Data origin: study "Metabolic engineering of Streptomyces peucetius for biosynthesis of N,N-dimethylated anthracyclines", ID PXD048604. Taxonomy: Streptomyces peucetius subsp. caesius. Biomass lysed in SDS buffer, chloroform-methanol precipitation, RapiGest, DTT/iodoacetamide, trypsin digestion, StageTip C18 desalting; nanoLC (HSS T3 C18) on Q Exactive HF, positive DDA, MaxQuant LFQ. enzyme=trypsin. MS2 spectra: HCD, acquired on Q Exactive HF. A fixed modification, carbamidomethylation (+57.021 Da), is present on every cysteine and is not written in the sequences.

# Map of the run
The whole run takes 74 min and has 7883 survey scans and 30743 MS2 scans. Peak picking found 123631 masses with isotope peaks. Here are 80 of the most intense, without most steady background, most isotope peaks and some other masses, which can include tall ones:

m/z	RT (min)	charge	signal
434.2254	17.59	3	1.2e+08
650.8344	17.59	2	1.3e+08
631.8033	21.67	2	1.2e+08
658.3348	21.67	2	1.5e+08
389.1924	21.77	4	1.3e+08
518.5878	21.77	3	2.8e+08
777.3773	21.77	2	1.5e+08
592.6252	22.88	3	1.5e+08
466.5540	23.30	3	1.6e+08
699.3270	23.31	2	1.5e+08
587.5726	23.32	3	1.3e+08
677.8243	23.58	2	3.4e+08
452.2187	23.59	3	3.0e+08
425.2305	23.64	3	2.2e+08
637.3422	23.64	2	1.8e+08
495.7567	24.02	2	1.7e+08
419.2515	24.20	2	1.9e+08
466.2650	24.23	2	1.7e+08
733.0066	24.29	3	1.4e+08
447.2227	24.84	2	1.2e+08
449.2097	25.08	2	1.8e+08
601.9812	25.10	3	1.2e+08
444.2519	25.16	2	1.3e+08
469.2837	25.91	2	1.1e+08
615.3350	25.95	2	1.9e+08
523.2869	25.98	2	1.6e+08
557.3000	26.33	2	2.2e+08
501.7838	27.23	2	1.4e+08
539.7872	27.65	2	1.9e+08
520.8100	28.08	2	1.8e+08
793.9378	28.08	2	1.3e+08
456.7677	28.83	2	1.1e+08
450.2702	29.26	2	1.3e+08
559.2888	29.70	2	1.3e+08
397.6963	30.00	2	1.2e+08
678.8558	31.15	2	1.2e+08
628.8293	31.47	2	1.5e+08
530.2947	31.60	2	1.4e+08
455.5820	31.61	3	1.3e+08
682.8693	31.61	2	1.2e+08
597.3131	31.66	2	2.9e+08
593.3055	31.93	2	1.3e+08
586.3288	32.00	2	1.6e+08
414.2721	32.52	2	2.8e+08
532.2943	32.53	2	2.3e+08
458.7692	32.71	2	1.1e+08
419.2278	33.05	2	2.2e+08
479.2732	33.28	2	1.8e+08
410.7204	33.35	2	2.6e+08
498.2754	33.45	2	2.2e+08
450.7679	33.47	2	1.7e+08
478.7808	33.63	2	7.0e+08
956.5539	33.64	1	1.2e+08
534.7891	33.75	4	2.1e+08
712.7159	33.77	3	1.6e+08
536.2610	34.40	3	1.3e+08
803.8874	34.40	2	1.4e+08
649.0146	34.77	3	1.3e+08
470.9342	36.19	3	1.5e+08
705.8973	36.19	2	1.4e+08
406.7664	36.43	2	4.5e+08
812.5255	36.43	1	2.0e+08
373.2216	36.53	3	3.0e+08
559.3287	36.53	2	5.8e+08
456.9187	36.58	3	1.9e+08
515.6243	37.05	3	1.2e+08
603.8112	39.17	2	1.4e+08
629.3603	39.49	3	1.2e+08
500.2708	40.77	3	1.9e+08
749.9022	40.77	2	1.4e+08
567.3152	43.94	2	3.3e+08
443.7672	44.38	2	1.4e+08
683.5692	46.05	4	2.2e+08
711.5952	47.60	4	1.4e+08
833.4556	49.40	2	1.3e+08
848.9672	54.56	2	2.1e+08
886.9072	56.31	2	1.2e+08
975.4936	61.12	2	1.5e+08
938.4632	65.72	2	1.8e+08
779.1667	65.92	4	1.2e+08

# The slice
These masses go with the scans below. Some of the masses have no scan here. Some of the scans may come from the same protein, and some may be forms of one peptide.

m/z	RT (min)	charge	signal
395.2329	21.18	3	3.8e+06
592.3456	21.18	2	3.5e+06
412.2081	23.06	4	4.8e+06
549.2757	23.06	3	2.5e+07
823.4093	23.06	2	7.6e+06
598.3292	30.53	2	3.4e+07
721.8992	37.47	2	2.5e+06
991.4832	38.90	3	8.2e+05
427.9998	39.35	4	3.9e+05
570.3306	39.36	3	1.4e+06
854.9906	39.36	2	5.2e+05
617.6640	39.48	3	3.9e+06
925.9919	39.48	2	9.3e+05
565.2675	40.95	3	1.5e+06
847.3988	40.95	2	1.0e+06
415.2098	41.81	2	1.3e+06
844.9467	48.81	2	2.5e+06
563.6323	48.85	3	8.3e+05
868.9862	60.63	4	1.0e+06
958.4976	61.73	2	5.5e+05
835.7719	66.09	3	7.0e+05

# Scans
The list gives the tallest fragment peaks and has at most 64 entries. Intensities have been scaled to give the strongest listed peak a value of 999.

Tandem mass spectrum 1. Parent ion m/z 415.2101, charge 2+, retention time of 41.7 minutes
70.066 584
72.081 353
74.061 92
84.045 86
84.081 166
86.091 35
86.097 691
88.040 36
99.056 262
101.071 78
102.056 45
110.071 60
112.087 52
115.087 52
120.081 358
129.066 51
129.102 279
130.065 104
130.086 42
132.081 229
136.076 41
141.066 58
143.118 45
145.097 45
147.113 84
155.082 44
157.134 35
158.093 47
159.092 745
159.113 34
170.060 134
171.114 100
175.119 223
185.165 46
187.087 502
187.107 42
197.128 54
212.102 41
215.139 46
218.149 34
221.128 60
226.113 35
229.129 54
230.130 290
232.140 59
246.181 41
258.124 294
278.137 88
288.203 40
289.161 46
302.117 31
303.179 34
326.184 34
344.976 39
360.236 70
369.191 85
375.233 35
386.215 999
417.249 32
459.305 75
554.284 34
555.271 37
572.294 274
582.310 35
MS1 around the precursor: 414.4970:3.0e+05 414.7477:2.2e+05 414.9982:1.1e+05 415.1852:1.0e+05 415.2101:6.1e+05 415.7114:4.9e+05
Marked peaks: y(1) +R 175.119; y(2) +G 232.140; y(3) +G 289.161; y(4) +P 386.215; y(5) +W 572.294; b(2) +AW 258.124; y(1)-NH3 158.093; y(4)-NH3 369.191; y(5)-NH3 555.271; y(5)-NH3++ 278.137; a(2) 230.130; int. PG 155.082; int. PGG 212.102; P immonium 70.066; R-NH3 immonium 112.087; W immonium 159.092
Peptide: AWWPGGR (prob. 0.99)

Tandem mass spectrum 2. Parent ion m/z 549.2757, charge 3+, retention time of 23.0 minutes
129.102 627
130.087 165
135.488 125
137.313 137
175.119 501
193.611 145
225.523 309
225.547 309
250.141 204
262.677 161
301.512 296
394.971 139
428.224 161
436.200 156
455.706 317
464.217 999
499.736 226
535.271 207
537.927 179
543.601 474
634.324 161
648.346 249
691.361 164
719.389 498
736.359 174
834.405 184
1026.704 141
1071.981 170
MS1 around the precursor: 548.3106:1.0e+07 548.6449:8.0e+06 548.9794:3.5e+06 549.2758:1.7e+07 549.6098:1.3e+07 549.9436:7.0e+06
Marked peaks: y(1) +R 175.119; y(3) +TC 436.200; y(5) +VL 648.346; y(6) +A 719.389; y(7) +D 834.405; b(4)++ 250.141; b(8)++ 464.217; b(9)++ +A 499.736; b(13)++ 736.359; b(8)-NH3++ 455.706; parent-NH3+++ 543.601
Peptide: REGRPSEDAVLTCR (prob. 0.90)

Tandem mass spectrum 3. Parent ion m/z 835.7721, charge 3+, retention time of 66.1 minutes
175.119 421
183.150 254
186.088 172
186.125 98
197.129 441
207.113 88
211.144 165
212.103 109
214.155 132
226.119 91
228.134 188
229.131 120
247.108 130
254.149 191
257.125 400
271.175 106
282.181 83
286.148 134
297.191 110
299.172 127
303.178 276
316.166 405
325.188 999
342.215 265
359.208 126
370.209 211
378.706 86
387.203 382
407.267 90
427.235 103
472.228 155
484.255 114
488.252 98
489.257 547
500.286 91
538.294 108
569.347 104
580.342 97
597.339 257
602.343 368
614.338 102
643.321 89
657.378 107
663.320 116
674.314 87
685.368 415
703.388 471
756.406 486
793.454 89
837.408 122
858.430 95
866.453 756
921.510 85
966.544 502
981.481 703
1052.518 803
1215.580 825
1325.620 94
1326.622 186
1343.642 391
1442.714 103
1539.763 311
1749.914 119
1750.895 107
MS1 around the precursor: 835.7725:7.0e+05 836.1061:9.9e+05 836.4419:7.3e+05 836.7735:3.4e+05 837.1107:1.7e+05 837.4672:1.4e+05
Marked peaks: y(1) +R 175.119; y(2) +Q 303.178; y(3) +W 489.257; y(4) +L 602.343; y(5) +T 703.388; y(6) +Y 866.453; y(7) +D 981.481; y(8) +A 1052.518; y(9) +Y 1215.580; y(10) +Q 1343.642; y(11) +V 1442.714; y(12) +P 1539.763; y(14) +PL 1749.914; b(3) +LGG 228.134; b(4) +A 299.172; b(5) +A 370.209; b(7) +PA 538.294; b(8) +F 685.368; b(9) +A 756.406; b(11) +PL 966.544; y(2)-NH3 286.148; y(3)-NH3 472.228; y(10)-H2O 1325.620; y(10)-NH3 1326.622; y(10)-H2O++ 663.320; a(4) 271.175; a(5) 342.215; int. PL-CO 183.150; int. GGA 186.088; int. PV 197.129; int. PL 211.144; int. GGAA 257.125; int. APL 282.181; int. PAF 316.166; int. PVQ 325.188; int. APAF 387.203; int. PLPV 407.267; int. PAFAP 484.255; int. PVQY 488.252; int. PAFAPL 597.339; int. PVQYAD 674.314
Peptide: LGGAAPAFAPLPVQYADYTLWQR (prob. 0.99)

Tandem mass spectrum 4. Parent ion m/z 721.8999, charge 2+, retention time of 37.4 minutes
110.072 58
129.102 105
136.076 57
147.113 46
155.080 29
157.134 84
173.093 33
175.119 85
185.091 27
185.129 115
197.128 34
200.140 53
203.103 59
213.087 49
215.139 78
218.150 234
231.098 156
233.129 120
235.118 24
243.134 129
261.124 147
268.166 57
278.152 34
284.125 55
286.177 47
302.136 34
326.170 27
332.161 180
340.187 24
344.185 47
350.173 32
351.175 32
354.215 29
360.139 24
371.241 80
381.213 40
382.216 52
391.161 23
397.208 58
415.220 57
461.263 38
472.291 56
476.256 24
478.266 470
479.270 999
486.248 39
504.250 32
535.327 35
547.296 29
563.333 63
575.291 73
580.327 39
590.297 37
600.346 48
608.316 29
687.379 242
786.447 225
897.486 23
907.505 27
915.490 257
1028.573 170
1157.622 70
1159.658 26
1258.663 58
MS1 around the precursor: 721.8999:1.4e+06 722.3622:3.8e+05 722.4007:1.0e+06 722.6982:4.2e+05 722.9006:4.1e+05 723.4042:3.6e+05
Marked peaks: y(1) +R 175.119; y(3) +PV 371.241; y(4) +T 472.291; y(5) +Q 600.346; y(6) +S 687.379; y(7) +V 786.447; y(8) +E 915.490; y(9) +L 1028.573; y(10) +E 1157.622; y(11) +T 1258.663; b(2) +IA 185.129; b(3) +T 286.177; b(4) +E 415.220; y(3)-NH3 354.215; y(8)-H2O 897.486; b(3)-H2O 268.166; b(4)-H2O 397.208; a(2) 157.134; int. ATE-H2O 284.125; int. ATE 302.136; int. TEL-H2O 326.170; int. TEL 344.185
Peptide: IATELEVSQTPVR (prob. 0.99)

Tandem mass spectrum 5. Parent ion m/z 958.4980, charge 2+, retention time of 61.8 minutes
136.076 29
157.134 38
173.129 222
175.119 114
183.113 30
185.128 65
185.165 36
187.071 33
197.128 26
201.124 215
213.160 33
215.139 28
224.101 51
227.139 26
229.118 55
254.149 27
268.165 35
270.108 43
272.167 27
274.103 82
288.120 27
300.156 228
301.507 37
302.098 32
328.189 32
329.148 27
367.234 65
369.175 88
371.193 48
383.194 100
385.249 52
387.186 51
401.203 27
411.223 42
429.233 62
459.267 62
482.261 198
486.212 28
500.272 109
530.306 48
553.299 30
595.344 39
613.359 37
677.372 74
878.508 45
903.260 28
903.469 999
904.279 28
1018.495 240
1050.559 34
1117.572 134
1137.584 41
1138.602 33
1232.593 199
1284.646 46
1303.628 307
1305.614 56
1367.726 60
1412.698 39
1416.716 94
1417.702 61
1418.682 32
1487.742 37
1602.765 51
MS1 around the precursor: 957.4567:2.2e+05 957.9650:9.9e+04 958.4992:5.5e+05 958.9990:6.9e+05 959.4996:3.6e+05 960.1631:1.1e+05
Marked peaks: y(1) +R 175.119; y(4) +GQV 459.267; y(5) +A 530.306; y(6) +F 677.372; y(8) +PE 903.469; y(9) +D 1018.495; y(10) +V 1117.572; y(11) +D 1232.593; y(12) +A 1303.628; y(13) +L 1416.716; y(14) +A 1487.742; y(15) +D 1602.765; b(2) +TV 201.124; b(4) +ID 429.233; b(5) +A 500.272; b(6) +L 613.359; b(2)-H2O 183.113; b(4)-H2O 411.223; b(5)-H2O 482.261; b(6)-H2O 595.344; a(2) 173.129; int. AL-CO 157.134; int. AL 185.128; int. VI-CO 185.165; int. DA 187.071; int. VI 213.160; int. ID 229.118; int. IDA 300.156; int. VID 328.189; int. DALA 371.193
Peptide: TVIDALADVDPEFAGQVR (prob. 0.99)

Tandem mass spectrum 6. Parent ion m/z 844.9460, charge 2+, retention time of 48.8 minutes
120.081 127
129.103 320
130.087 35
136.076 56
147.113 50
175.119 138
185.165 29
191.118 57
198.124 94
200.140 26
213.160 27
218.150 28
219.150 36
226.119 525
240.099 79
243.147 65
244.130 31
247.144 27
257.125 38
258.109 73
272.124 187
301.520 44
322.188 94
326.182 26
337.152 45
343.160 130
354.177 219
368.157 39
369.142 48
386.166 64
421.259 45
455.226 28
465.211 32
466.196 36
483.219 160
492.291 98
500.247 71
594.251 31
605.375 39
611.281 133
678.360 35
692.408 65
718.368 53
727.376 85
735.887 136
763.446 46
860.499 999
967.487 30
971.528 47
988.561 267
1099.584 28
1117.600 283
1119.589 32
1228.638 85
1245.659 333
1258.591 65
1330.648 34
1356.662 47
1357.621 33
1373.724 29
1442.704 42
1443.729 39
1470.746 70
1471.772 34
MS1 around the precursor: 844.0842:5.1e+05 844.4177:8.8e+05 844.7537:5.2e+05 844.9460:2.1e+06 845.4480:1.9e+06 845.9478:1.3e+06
Marked peaks: y(1) +R 175.119; y(2) +F 322.188; y(3) +V 421.259; y(4) +A 492.291; y(5) +I 605.375; y(6) +S 692.408; y(7) +A 763.446; y(8) +P 860.499; y(9) +Q 988.561; y(10) +E 1117.600; y(11) +Q 1245.659; y(12) +Q 1373.724; y(13)++ +P 735.887; y(9)-NH3 971.528; y(10)-H2O 1099.584; y(11)-NH3 1228.638; y(12)-H2O++ 678.360; y(13)-NH3++ 727.376; a(2) 191.118; int. PQ-CO 198.124; int. VF-CO 219.150; int. PQ 226.119; int. QE-H2O 240.099; int. VF 247.144; int. QQ 257.125; int. QE 258.109; int. PQQ 354.177; int. QQE-H2O 368.157; int. QQE 386.166; int. PQQE 483.219; int. PQQEQ 611.281; F immonium 120.081
Peptide: AFPQQEQPASIAVFR (prob. 0.99)

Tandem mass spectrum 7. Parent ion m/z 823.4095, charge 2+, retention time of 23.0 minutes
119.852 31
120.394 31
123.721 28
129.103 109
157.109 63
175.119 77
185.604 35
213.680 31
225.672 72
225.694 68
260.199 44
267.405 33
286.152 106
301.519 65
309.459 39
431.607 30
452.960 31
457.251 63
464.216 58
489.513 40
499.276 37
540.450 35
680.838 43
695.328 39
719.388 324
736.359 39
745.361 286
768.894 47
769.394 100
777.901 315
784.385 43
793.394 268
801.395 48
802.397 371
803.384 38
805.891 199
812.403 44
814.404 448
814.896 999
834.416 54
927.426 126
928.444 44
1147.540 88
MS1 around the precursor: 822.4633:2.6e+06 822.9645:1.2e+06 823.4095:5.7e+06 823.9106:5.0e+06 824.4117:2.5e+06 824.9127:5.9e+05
Same neutral mass as scan 2, at another charge and at about the same time. The peaks in common include that scan's b(8)++, b(13)++, y(1), y(6) and y(7).
Marked peaks: y(1) +R 175.119; y(6) 719.388; y(7) +D 834.416; y(10) +PSE 1147.540; y(12)++ +GR 680.838; y(13)++ +E 745.361; b(2) +RE 286.152; b(4) +GR 499.276; b(7) +PSE 812.403; b(8) +D 927.426; b(8)++ 464.216; b(13)++ 736.359; y(1)-H2O 157.109; parent-H2O++ 814.404; parent-NH3++ 814.896
Peptide: REGRPSEDAVLTCR (prob. 0.90)

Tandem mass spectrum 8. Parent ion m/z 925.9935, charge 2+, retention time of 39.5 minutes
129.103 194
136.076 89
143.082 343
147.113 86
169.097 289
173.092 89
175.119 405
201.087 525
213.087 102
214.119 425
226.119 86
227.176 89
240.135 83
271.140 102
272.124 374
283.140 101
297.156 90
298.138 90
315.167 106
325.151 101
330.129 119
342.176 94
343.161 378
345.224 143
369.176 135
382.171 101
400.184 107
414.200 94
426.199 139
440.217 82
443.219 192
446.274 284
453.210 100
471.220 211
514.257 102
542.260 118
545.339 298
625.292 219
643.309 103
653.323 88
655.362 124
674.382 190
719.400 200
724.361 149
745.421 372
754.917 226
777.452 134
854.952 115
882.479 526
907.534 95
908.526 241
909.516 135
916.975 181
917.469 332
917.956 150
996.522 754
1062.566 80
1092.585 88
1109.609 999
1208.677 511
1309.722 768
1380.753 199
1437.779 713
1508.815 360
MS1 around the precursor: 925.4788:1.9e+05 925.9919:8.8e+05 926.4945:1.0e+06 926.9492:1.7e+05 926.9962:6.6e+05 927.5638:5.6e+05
Marked peaks: y(1) +R 175.119; y(3) +GL 345.224; y(4) +T 446.274; y(5) +V 545.339; y(6) +E 674.382; y(7) +A 745.421; y(8) +H 882.479; y(9) +N 996.522; y(10) +L 1109.609; y(11) +V 1208.677; y(12) +T 1309.722; y(12)++ 655.362; y(13) +A 1380.753; y(14) +G 1437.779; y(14)++ 719.400; y(15) +A 1508.815; y(15)++ 754.917; y(17)++ +AE 854.952; b(2) +AA 143.082; b(3) +A 214.119; b(4) +E 343.161; b(5) +A 414.200; b(6) +G 471.220; b(7) +A 542.260; b(8) +T 643.309; y(10)-NH3 1092.585; b(4)-H2O 325.151; b(6)-H2O 453.210; b(8)-H2O 625.292; b(9)-H2O 724.361; a(4) 315.167; parent-NH3++ 917.469; int. AT 173.092; int. AE 201.087; int. AAE 272.124
Peptide: AAAEAGATVLNHAEVTGLR (prob. 0.99)

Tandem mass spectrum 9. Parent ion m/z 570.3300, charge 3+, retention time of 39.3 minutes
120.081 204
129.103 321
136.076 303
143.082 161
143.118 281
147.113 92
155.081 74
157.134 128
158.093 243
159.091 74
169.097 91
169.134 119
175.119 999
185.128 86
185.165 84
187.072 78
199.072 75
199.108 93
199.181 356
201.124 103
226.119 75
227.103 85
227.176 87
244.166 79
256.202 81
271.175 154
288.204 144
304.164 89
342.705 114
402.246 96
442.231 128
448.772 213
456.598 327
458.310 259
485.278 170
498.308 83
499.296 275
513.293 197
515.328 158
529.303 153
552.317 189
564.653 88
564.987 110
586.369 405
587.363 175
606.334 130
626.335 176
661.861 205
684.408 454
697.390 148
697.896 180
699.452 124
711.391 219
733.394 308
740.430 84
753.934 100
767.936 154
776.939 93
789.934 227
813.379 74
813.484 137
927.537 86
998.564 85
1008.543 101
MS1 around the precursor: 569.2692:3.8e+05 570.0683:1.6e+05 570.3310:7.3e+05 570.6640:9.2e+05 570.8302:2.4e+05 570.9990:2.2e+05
Marked peaks: y(1) +R 175.119; y(2) +L 288.204; y(4) +AV 458.310; y(6) +PE 684.408; y(6)++ 342.705; y(8)++ +RE 485.278; y(10)++ +IE 606.334; y(11)+++ +R 456.598; b(2) +LL 227.176; b(4) +DR 498.308; b(6) +IE 740.430; b(7)++ +R 448.772; b(8)++ +E 513.293; b(10)++ +PE 626.335; b(11)++ +A 661.861; b(12)++ +V 711.391; b(13)++ +L 767.936; y(1)-NH3 158.093; y(2)-NH3 271.175; y(12)-NH3++ 733.394; y(13)-NH3++ 789.934; b(8)-NH3 1008.543; a(2) 199.181; parent-NH3+++ 564.653; int. EP-CO 199.108; int. EP 227.103; parent-NH3+++ M+1 564.987
Peptide: LLDRIEREPEAVLR (prob. 0.99)

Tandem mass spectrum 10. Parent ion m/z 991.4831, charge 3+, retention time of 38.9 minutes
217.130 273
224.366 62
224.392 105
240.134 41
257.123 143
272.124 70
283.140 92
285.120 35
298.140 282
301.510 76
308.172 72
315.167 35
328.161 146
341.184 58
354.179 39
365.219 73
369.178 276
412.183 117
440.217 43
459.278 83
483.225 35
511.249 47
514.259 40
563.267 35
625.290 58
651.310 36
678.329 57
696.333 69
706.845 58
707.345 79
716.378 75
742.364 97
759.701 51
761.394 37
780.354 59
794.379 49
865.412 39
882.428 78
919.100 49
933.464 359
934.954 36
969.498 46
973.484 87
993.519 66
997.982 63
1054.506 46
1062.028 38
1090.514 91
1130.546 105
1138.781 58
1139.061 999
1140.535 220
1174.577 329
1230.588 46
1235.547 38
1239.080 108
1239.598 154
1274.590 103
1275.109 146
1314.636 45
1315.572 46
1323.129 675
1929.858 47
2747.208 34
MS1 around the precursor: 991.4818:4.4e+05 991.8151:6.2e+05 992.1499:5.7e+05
Marked peaks: y(3) +QRR 459.278; y(6) +GAE 716.378; y(8) +QE 973.484; y(12)++ 678.329; y(13)++ +G 706.845; y(14)++ +A 742.364; y(17)++ +PWV 933.464; y(18)++ +E 997.982; y(19)++ +Q 1062.028; y(20)++ +G 1090.514; y(21)++ +P 1139.061; y(22)++ +A 1174.577; y(23)++ +E 1239.080; y(24)++ +A 1274.590; y(25)++ +P 1323.129; b(4) 328.161; b(7) +PAE 625.290; b(8) +A 696.333; y(21)-NH3++ 1130.546; y(23)-NH3++ 1230.588; y(25)-NH3++ 1314.636; int. AGQ 257.123; int. AEA 272.124; int. GQP 283.140; int. PAE 298.140; int. AGQP 354.179; int. PAEA 369.178; int. PGQE 412.183; int. PVGEQ 511.249; y(13)++ M+1 707.345
Peptide: AAGQPAEAPGQEPWVAGPVGEQEGAEQRR (prob. 0.99)

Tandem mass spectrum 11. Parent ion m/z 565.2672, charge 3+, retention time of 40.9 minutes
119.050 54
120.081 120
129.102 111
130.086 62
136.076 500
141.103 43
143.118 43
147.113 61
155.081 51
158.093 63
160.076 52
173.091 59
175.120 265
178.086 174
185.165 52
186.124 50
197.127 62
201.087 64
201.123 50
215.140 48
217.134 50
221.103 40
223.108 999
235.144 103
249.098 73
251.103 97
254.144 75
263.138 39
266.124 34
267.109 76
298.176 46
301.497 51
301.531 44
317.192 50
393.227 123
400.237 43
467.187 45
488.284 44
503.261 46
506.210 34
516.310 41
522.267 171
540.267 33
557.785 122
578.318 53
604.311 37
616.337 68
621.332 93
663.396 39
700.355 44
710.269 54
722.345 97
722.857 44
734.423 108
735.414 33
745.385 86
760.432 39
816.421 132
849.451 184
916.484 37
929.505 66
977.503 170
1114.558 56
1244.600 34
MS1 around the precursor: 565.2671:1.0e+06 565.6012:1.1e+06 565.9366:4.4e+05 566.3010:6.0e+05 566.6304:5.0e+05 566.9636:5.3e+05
Marked peaks: y(1) +R 175.120; y(3) +AF 393.227; y(4) +E 522.267; y(5) +V 621.332; y(6) +L 734.423; y(7) +D 849.451; y(8) +Q 977.503; y(9) +H 1114.558; y(9)++ 557.785; y(12)++ +AEE 722.345; b(2) +SY 251.103; y(1)-NH3 158.093; y(5)-NH3 604.311; a(2) 223.108; int. AE-CO 173.091; int. AE 201.087; int. EH-H2O 249.098; int. HQ 266.124; int. EH 267.109; int. AEEH 467.187; F immonium 120.081; Y immonium 136.076
Peptide: SYAEEHQDLVEAFR (prob. 0.99)

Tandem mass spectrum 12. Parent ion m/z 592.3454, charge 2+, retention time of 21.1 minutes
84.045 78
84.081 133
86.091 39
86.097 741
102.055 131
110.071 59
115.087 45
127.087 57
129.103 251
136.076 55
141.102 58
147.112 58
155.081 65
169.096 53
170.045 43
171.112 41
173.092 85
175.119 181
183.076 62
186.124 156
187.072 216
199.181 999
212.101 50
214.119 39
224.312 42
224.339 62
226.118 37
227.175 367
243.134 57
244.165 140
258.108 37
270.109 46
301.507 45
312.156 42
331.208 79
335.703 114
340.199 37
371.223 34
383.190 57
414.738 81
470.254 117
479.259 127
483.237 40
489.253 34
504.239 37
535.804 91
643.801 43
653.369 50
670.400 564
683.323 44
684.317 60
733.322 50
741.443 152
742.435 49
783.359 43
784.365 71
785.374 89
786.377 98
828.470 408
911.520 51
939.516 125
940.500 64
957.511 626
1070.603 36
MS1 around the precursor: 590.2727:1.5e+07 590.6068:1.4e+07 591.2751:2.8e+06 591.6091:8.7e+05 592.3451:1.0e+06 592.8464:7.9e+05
Marked peaks: y(1) +R 175.119; y(3) +GV 331.208; y(6) +PNK 670.400; y(6)++ 335.703; y(7) +A 741.443; y(7)++ 371.223; y(8) +S 828.470; y(8)++ 414.738; y(9) +E 957.511; y(9)++ 479.259; y(10) +I 1070.603; y(10)++ 535.804; b(2) +LI 227.175; y(6)-NH3 653.369; y(9)-H2O++ 470.254; a(2) 199.181; int. AP-CO 141.102; int. AP 169.096; int. KG 186.124; int. PN 212.101; int. IE 243.134; int. PNK 340.199; E-H2O immonium 84.045; K-NH3 immonium 84.081; L/I immonium 86.097; E immonium 102.055
Peptide: LIESAPNKGVR (prob. 0.99)

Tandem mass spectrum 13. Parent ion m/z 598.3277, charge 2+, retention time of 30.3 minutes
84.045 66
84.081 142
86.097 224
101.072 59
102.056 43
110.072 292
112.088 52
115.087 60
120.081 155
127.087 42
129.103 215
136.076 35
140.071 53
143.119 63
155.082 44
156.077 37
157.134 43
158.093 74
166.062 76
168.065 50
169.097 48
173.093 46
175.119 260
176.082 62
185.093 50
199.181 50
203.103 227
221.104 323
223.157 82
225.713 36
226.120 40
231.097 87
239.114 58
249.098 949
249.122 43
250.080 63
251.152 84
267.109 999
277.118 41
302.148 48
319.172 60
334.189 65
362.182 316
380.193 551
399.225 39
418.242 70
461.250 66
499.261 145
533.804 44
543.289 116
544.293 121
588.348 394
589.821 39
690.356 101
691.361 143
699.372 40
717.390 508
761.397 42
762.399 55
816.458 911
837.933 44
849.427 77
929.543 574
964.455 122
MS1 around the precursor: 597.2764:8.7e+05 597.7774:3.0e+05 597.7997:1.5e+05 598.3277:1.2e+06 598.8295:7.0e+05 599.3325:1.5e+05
Marked peaks: y(1) +R 175.119; y(3) +SG 319.172; y(4) +V 418.242; y(6) +GI 588.348; y(7) +E 717.390; y(8) +V 816.458; y(9) +I 929.543; y(10)++ +H 533.804; b(2) +EH 267.109; b(3) +I 380.193; y(1)-NH3 158.093; y(3)-NH3 302.148; b(2)-H2O 249.098; b(3)-H2O 362.182; b(4)-H2O 461.250; a(1) 102.056; a(2) 239.114; int. HI-CO 223.157; int. HI 251.152; int. IVEG 399.225; E-H2O immonium 84.045; L/I immonium 86.097; H immonium 110.072; R-NH3 immonium 112.088
Peptide: EHIVEGIVSGR (prob. 0.99)

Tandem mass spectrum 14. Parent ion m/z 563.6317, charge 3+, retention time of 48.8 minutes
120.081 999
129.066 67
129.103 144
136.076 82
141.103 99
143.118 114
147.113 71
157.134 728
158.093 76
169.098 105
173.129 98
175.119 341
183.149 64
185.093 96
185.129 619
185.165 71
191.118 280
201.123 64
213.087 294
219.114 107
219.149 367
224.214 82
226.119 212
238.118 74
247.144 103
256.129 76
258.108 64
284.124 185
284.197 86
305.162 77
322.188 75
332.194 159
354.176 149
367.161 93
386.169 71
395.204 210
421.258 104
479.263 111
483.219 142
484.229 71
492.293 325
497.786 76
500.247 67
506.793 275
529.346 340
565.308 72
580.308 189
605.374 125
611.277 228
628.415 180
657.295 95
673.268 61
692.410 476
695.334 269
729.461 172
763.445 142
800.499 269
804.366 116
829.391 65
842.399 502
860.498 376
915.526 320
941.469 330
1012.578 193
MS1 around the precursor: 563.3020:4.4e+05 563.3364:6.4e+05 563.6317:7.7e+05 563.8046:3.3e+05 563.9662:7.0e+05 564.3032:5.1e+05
The same neutral mass as scan 6, at another charge and at about the same time. Shared peaks include that scan's y(1), y(2), y(3), y(4), y(5), y(6), y(7) and y(8).
Marked peaks: y(1) +R 175.119; y(2) +F 322.188; y(3) +V 421.258; y(4) +A 492.293; y(5) +I 605.374; y(6) +S 692.410; y(7) +A 763.445; y(8) +P 860.498; b(2) +AF 219.114; b(7) 829.391; y(1)-NH3 158.093; y(2)-NH3 305.162; a(2) 191.118; int. PAS-H2O 238.118; int. PAS 256.129; int. IAV 284.197; int. PQQ 354.176; int. QQE 386.169; int. PQQE 483.219; int. PQQEQ 611.277; F immonium 120.081
Peptide: AFPQQEQPASIAVFR (prob. 0.99)

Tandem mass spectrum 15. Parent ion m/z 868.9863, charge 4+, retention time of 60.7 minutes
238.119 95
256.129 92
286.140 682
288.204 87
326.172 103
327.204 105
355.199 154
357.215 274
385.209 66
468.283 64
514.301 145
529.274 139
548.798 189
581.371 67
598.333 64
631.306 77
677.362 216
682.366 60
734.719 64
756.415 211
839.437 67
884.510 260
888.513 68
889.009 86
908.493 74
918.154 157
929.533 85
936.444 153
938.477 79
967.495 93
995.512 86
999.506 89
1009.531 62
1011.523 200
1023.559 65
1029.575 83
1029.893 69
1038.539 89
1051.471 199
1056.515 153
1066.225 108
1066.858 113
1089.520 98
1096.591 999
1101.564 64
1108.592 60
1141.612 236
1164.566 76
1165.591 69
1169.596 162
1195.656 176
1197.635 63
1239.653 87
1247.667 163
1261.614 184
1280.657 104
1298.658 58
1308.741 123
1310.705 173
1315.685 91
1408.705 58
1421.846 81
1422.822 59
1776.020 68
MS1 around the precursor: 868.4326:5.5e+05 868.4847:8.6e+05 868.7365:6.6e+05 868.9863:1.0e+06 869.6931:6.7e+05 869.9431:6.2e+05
Marked peaks: y(6) 756.415; y(7) +K 884.510; y(9) +PD 1096.591; y(9)++ 548.798; y(10) +V 1195.656; y(10)++ 598.333; y(11) +L 1308.741; y(16) 1776.020; y(16)++ 888.513; b(3) +LGD 286.140; b(4) +V 385.209; b(13) 1310.705; a(4) 357.215; int. PTG-H2O 238.119; int. PTG 256.129; int. PTGV 355.199; int. PTGVL 468.283; y(16)++ M+1 889.009
Peptide: LGDVTTVSVSITHDVVAPTGVLLVPDKPHFTVR selected as M+3 (prob. 0.90)

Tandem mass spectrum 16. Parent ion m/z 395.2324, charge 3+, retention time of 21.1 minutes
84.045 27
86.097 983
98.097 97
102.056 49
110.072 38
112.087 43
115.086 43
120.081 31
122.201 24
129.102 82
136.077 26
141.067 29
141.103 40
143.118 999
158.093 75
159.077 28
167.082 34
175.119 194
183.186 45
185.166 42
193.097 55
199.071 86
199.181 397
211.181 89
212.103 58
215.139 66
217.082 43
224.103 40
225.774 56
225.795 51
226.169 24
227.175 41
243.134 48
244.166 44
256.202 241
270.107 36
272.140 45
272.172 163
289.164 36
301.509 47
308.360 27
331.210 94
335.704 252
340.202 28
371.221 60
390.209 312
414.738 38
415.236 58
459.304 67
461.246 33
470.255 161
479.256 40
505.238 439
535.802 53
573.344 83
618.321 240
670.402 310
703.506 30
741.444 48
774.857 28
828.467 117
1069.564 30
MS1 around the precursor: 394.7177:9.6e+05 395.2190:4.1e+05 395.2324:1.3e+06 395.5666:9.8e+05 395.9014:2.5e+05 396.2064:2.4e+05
The same neutral mass as scan 12, in a different charge state and at about the same time. Recurring here: scan 12's y(6), y(6)++, y(7), y(7)++, y(8), y(8)++, y(9)++ and y(10)++.
Marked peaks: y(1) +R 175.119; y(3) +GV 331.210; y(4) +K 459.304; y(5) +N 573.344; y(6) +P 670.402; y(6)++ 335.704; y(7) +A 741.444; y(7)++ 371.221; y(8) +S 828.467; y(8)++ 414.738; y(9)++ +E 479.256; y(10)++ +I 535.802; b(2) +LI 227.175; y(1)-NH3 158.093; y(9)-H2O++ 470.255; a(2) 199.181; int. SA-H2O 141.067; int. SA 159.077; int. ES-H2O 199.071; int. PN 212.103; int. IE-CO 215.139; int. ES 217.082; int. IE 243.134; E-H2O immonium 84.045; L/I immonium 86.097; E immonium 102.056; R-NH3 immonium 112.087
Peptide: LIESAPNKGVR (prob. 0.99)

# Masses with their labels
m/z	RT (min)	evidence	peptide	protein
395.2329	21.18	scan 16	LIESAPNKGVR	GntR family transcriptional regulator (A0ABY6I414)
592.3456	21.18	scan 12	LIESAPNKGVR	GntR family transcriptional regulator (A0ABY6I414)
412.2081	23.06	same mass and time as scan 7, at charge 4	REGRPSEDAVLTCR	-
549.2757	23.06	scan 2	REGRPSEDAVLTCR	-
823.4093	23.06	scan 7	REGRPSEDAVLTCR	-
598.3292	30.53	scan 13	EHIVEGIVSGR	GntR family transcriptional regulator (A0ABY6I414)
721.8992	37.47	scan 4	IATELEVSQTPVR	GntR family transcriptional regulator (A0ABY6I414)
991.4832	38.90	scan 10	AAGQPAEAPGQEPWVAGPVGEQEGAEQRR	-
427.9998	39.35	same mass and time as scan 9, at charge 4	LLDRIEREPEAVLR	-
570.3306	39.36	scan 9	LLDRIEREPEAVLR	-
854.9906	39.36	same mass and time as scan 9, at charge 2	LLDRIEREPEAVLR	-
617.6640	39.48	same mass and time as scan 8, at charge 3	AAAEAGATVLNHAEVTGLR	-
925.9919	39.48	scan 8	AAAEAGATVLNHAEVTGLR	-
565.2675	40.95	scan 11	SYAEEHQDLVEAFR	GntR family transcriptional regulator (A0ABY6I414)
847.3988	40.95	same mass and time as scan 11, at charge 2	SYAEEHQDLVEAFR	GntR family transcriptional regulator (A0ABY6I414)
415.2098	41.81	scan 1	AWWPGGR	MMPL family transporter (A0ABY6ICW7)
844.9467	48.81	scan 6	AFPQQEQPASIAVFR	MMPL family transporter (A0ABY6ICW7)
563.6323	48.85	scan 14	AFPQQEQPASIAVFR	MMPL family transporter (A0ABY6ICW7)
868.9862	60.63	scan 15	LGDVTTVSVSITHDVVAPTGVLLVPDKPHFTVR selected as M+3	-
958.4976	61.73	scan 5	TVIDALADVDPEFAGQVR	-
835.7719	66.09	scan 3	LGGAAPAFAPLPVQYADYTLWQR	-

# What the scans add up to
- Scans 1, 6 and 14: 2 peptides of MMPL family transporter (OGH68_27535, A0ABY6ICW7). These scans cover residues 60-74 and 688-694 of its 724 residues.
- Scans 4, 11, 12, 13 and 16: 4 peptides of GntR family transcriptional regulator (OGH68_09595, A0ABY6I414). These scans cover residues 15-25, 37-49, 60-70 and 173-186 of its 208 residues.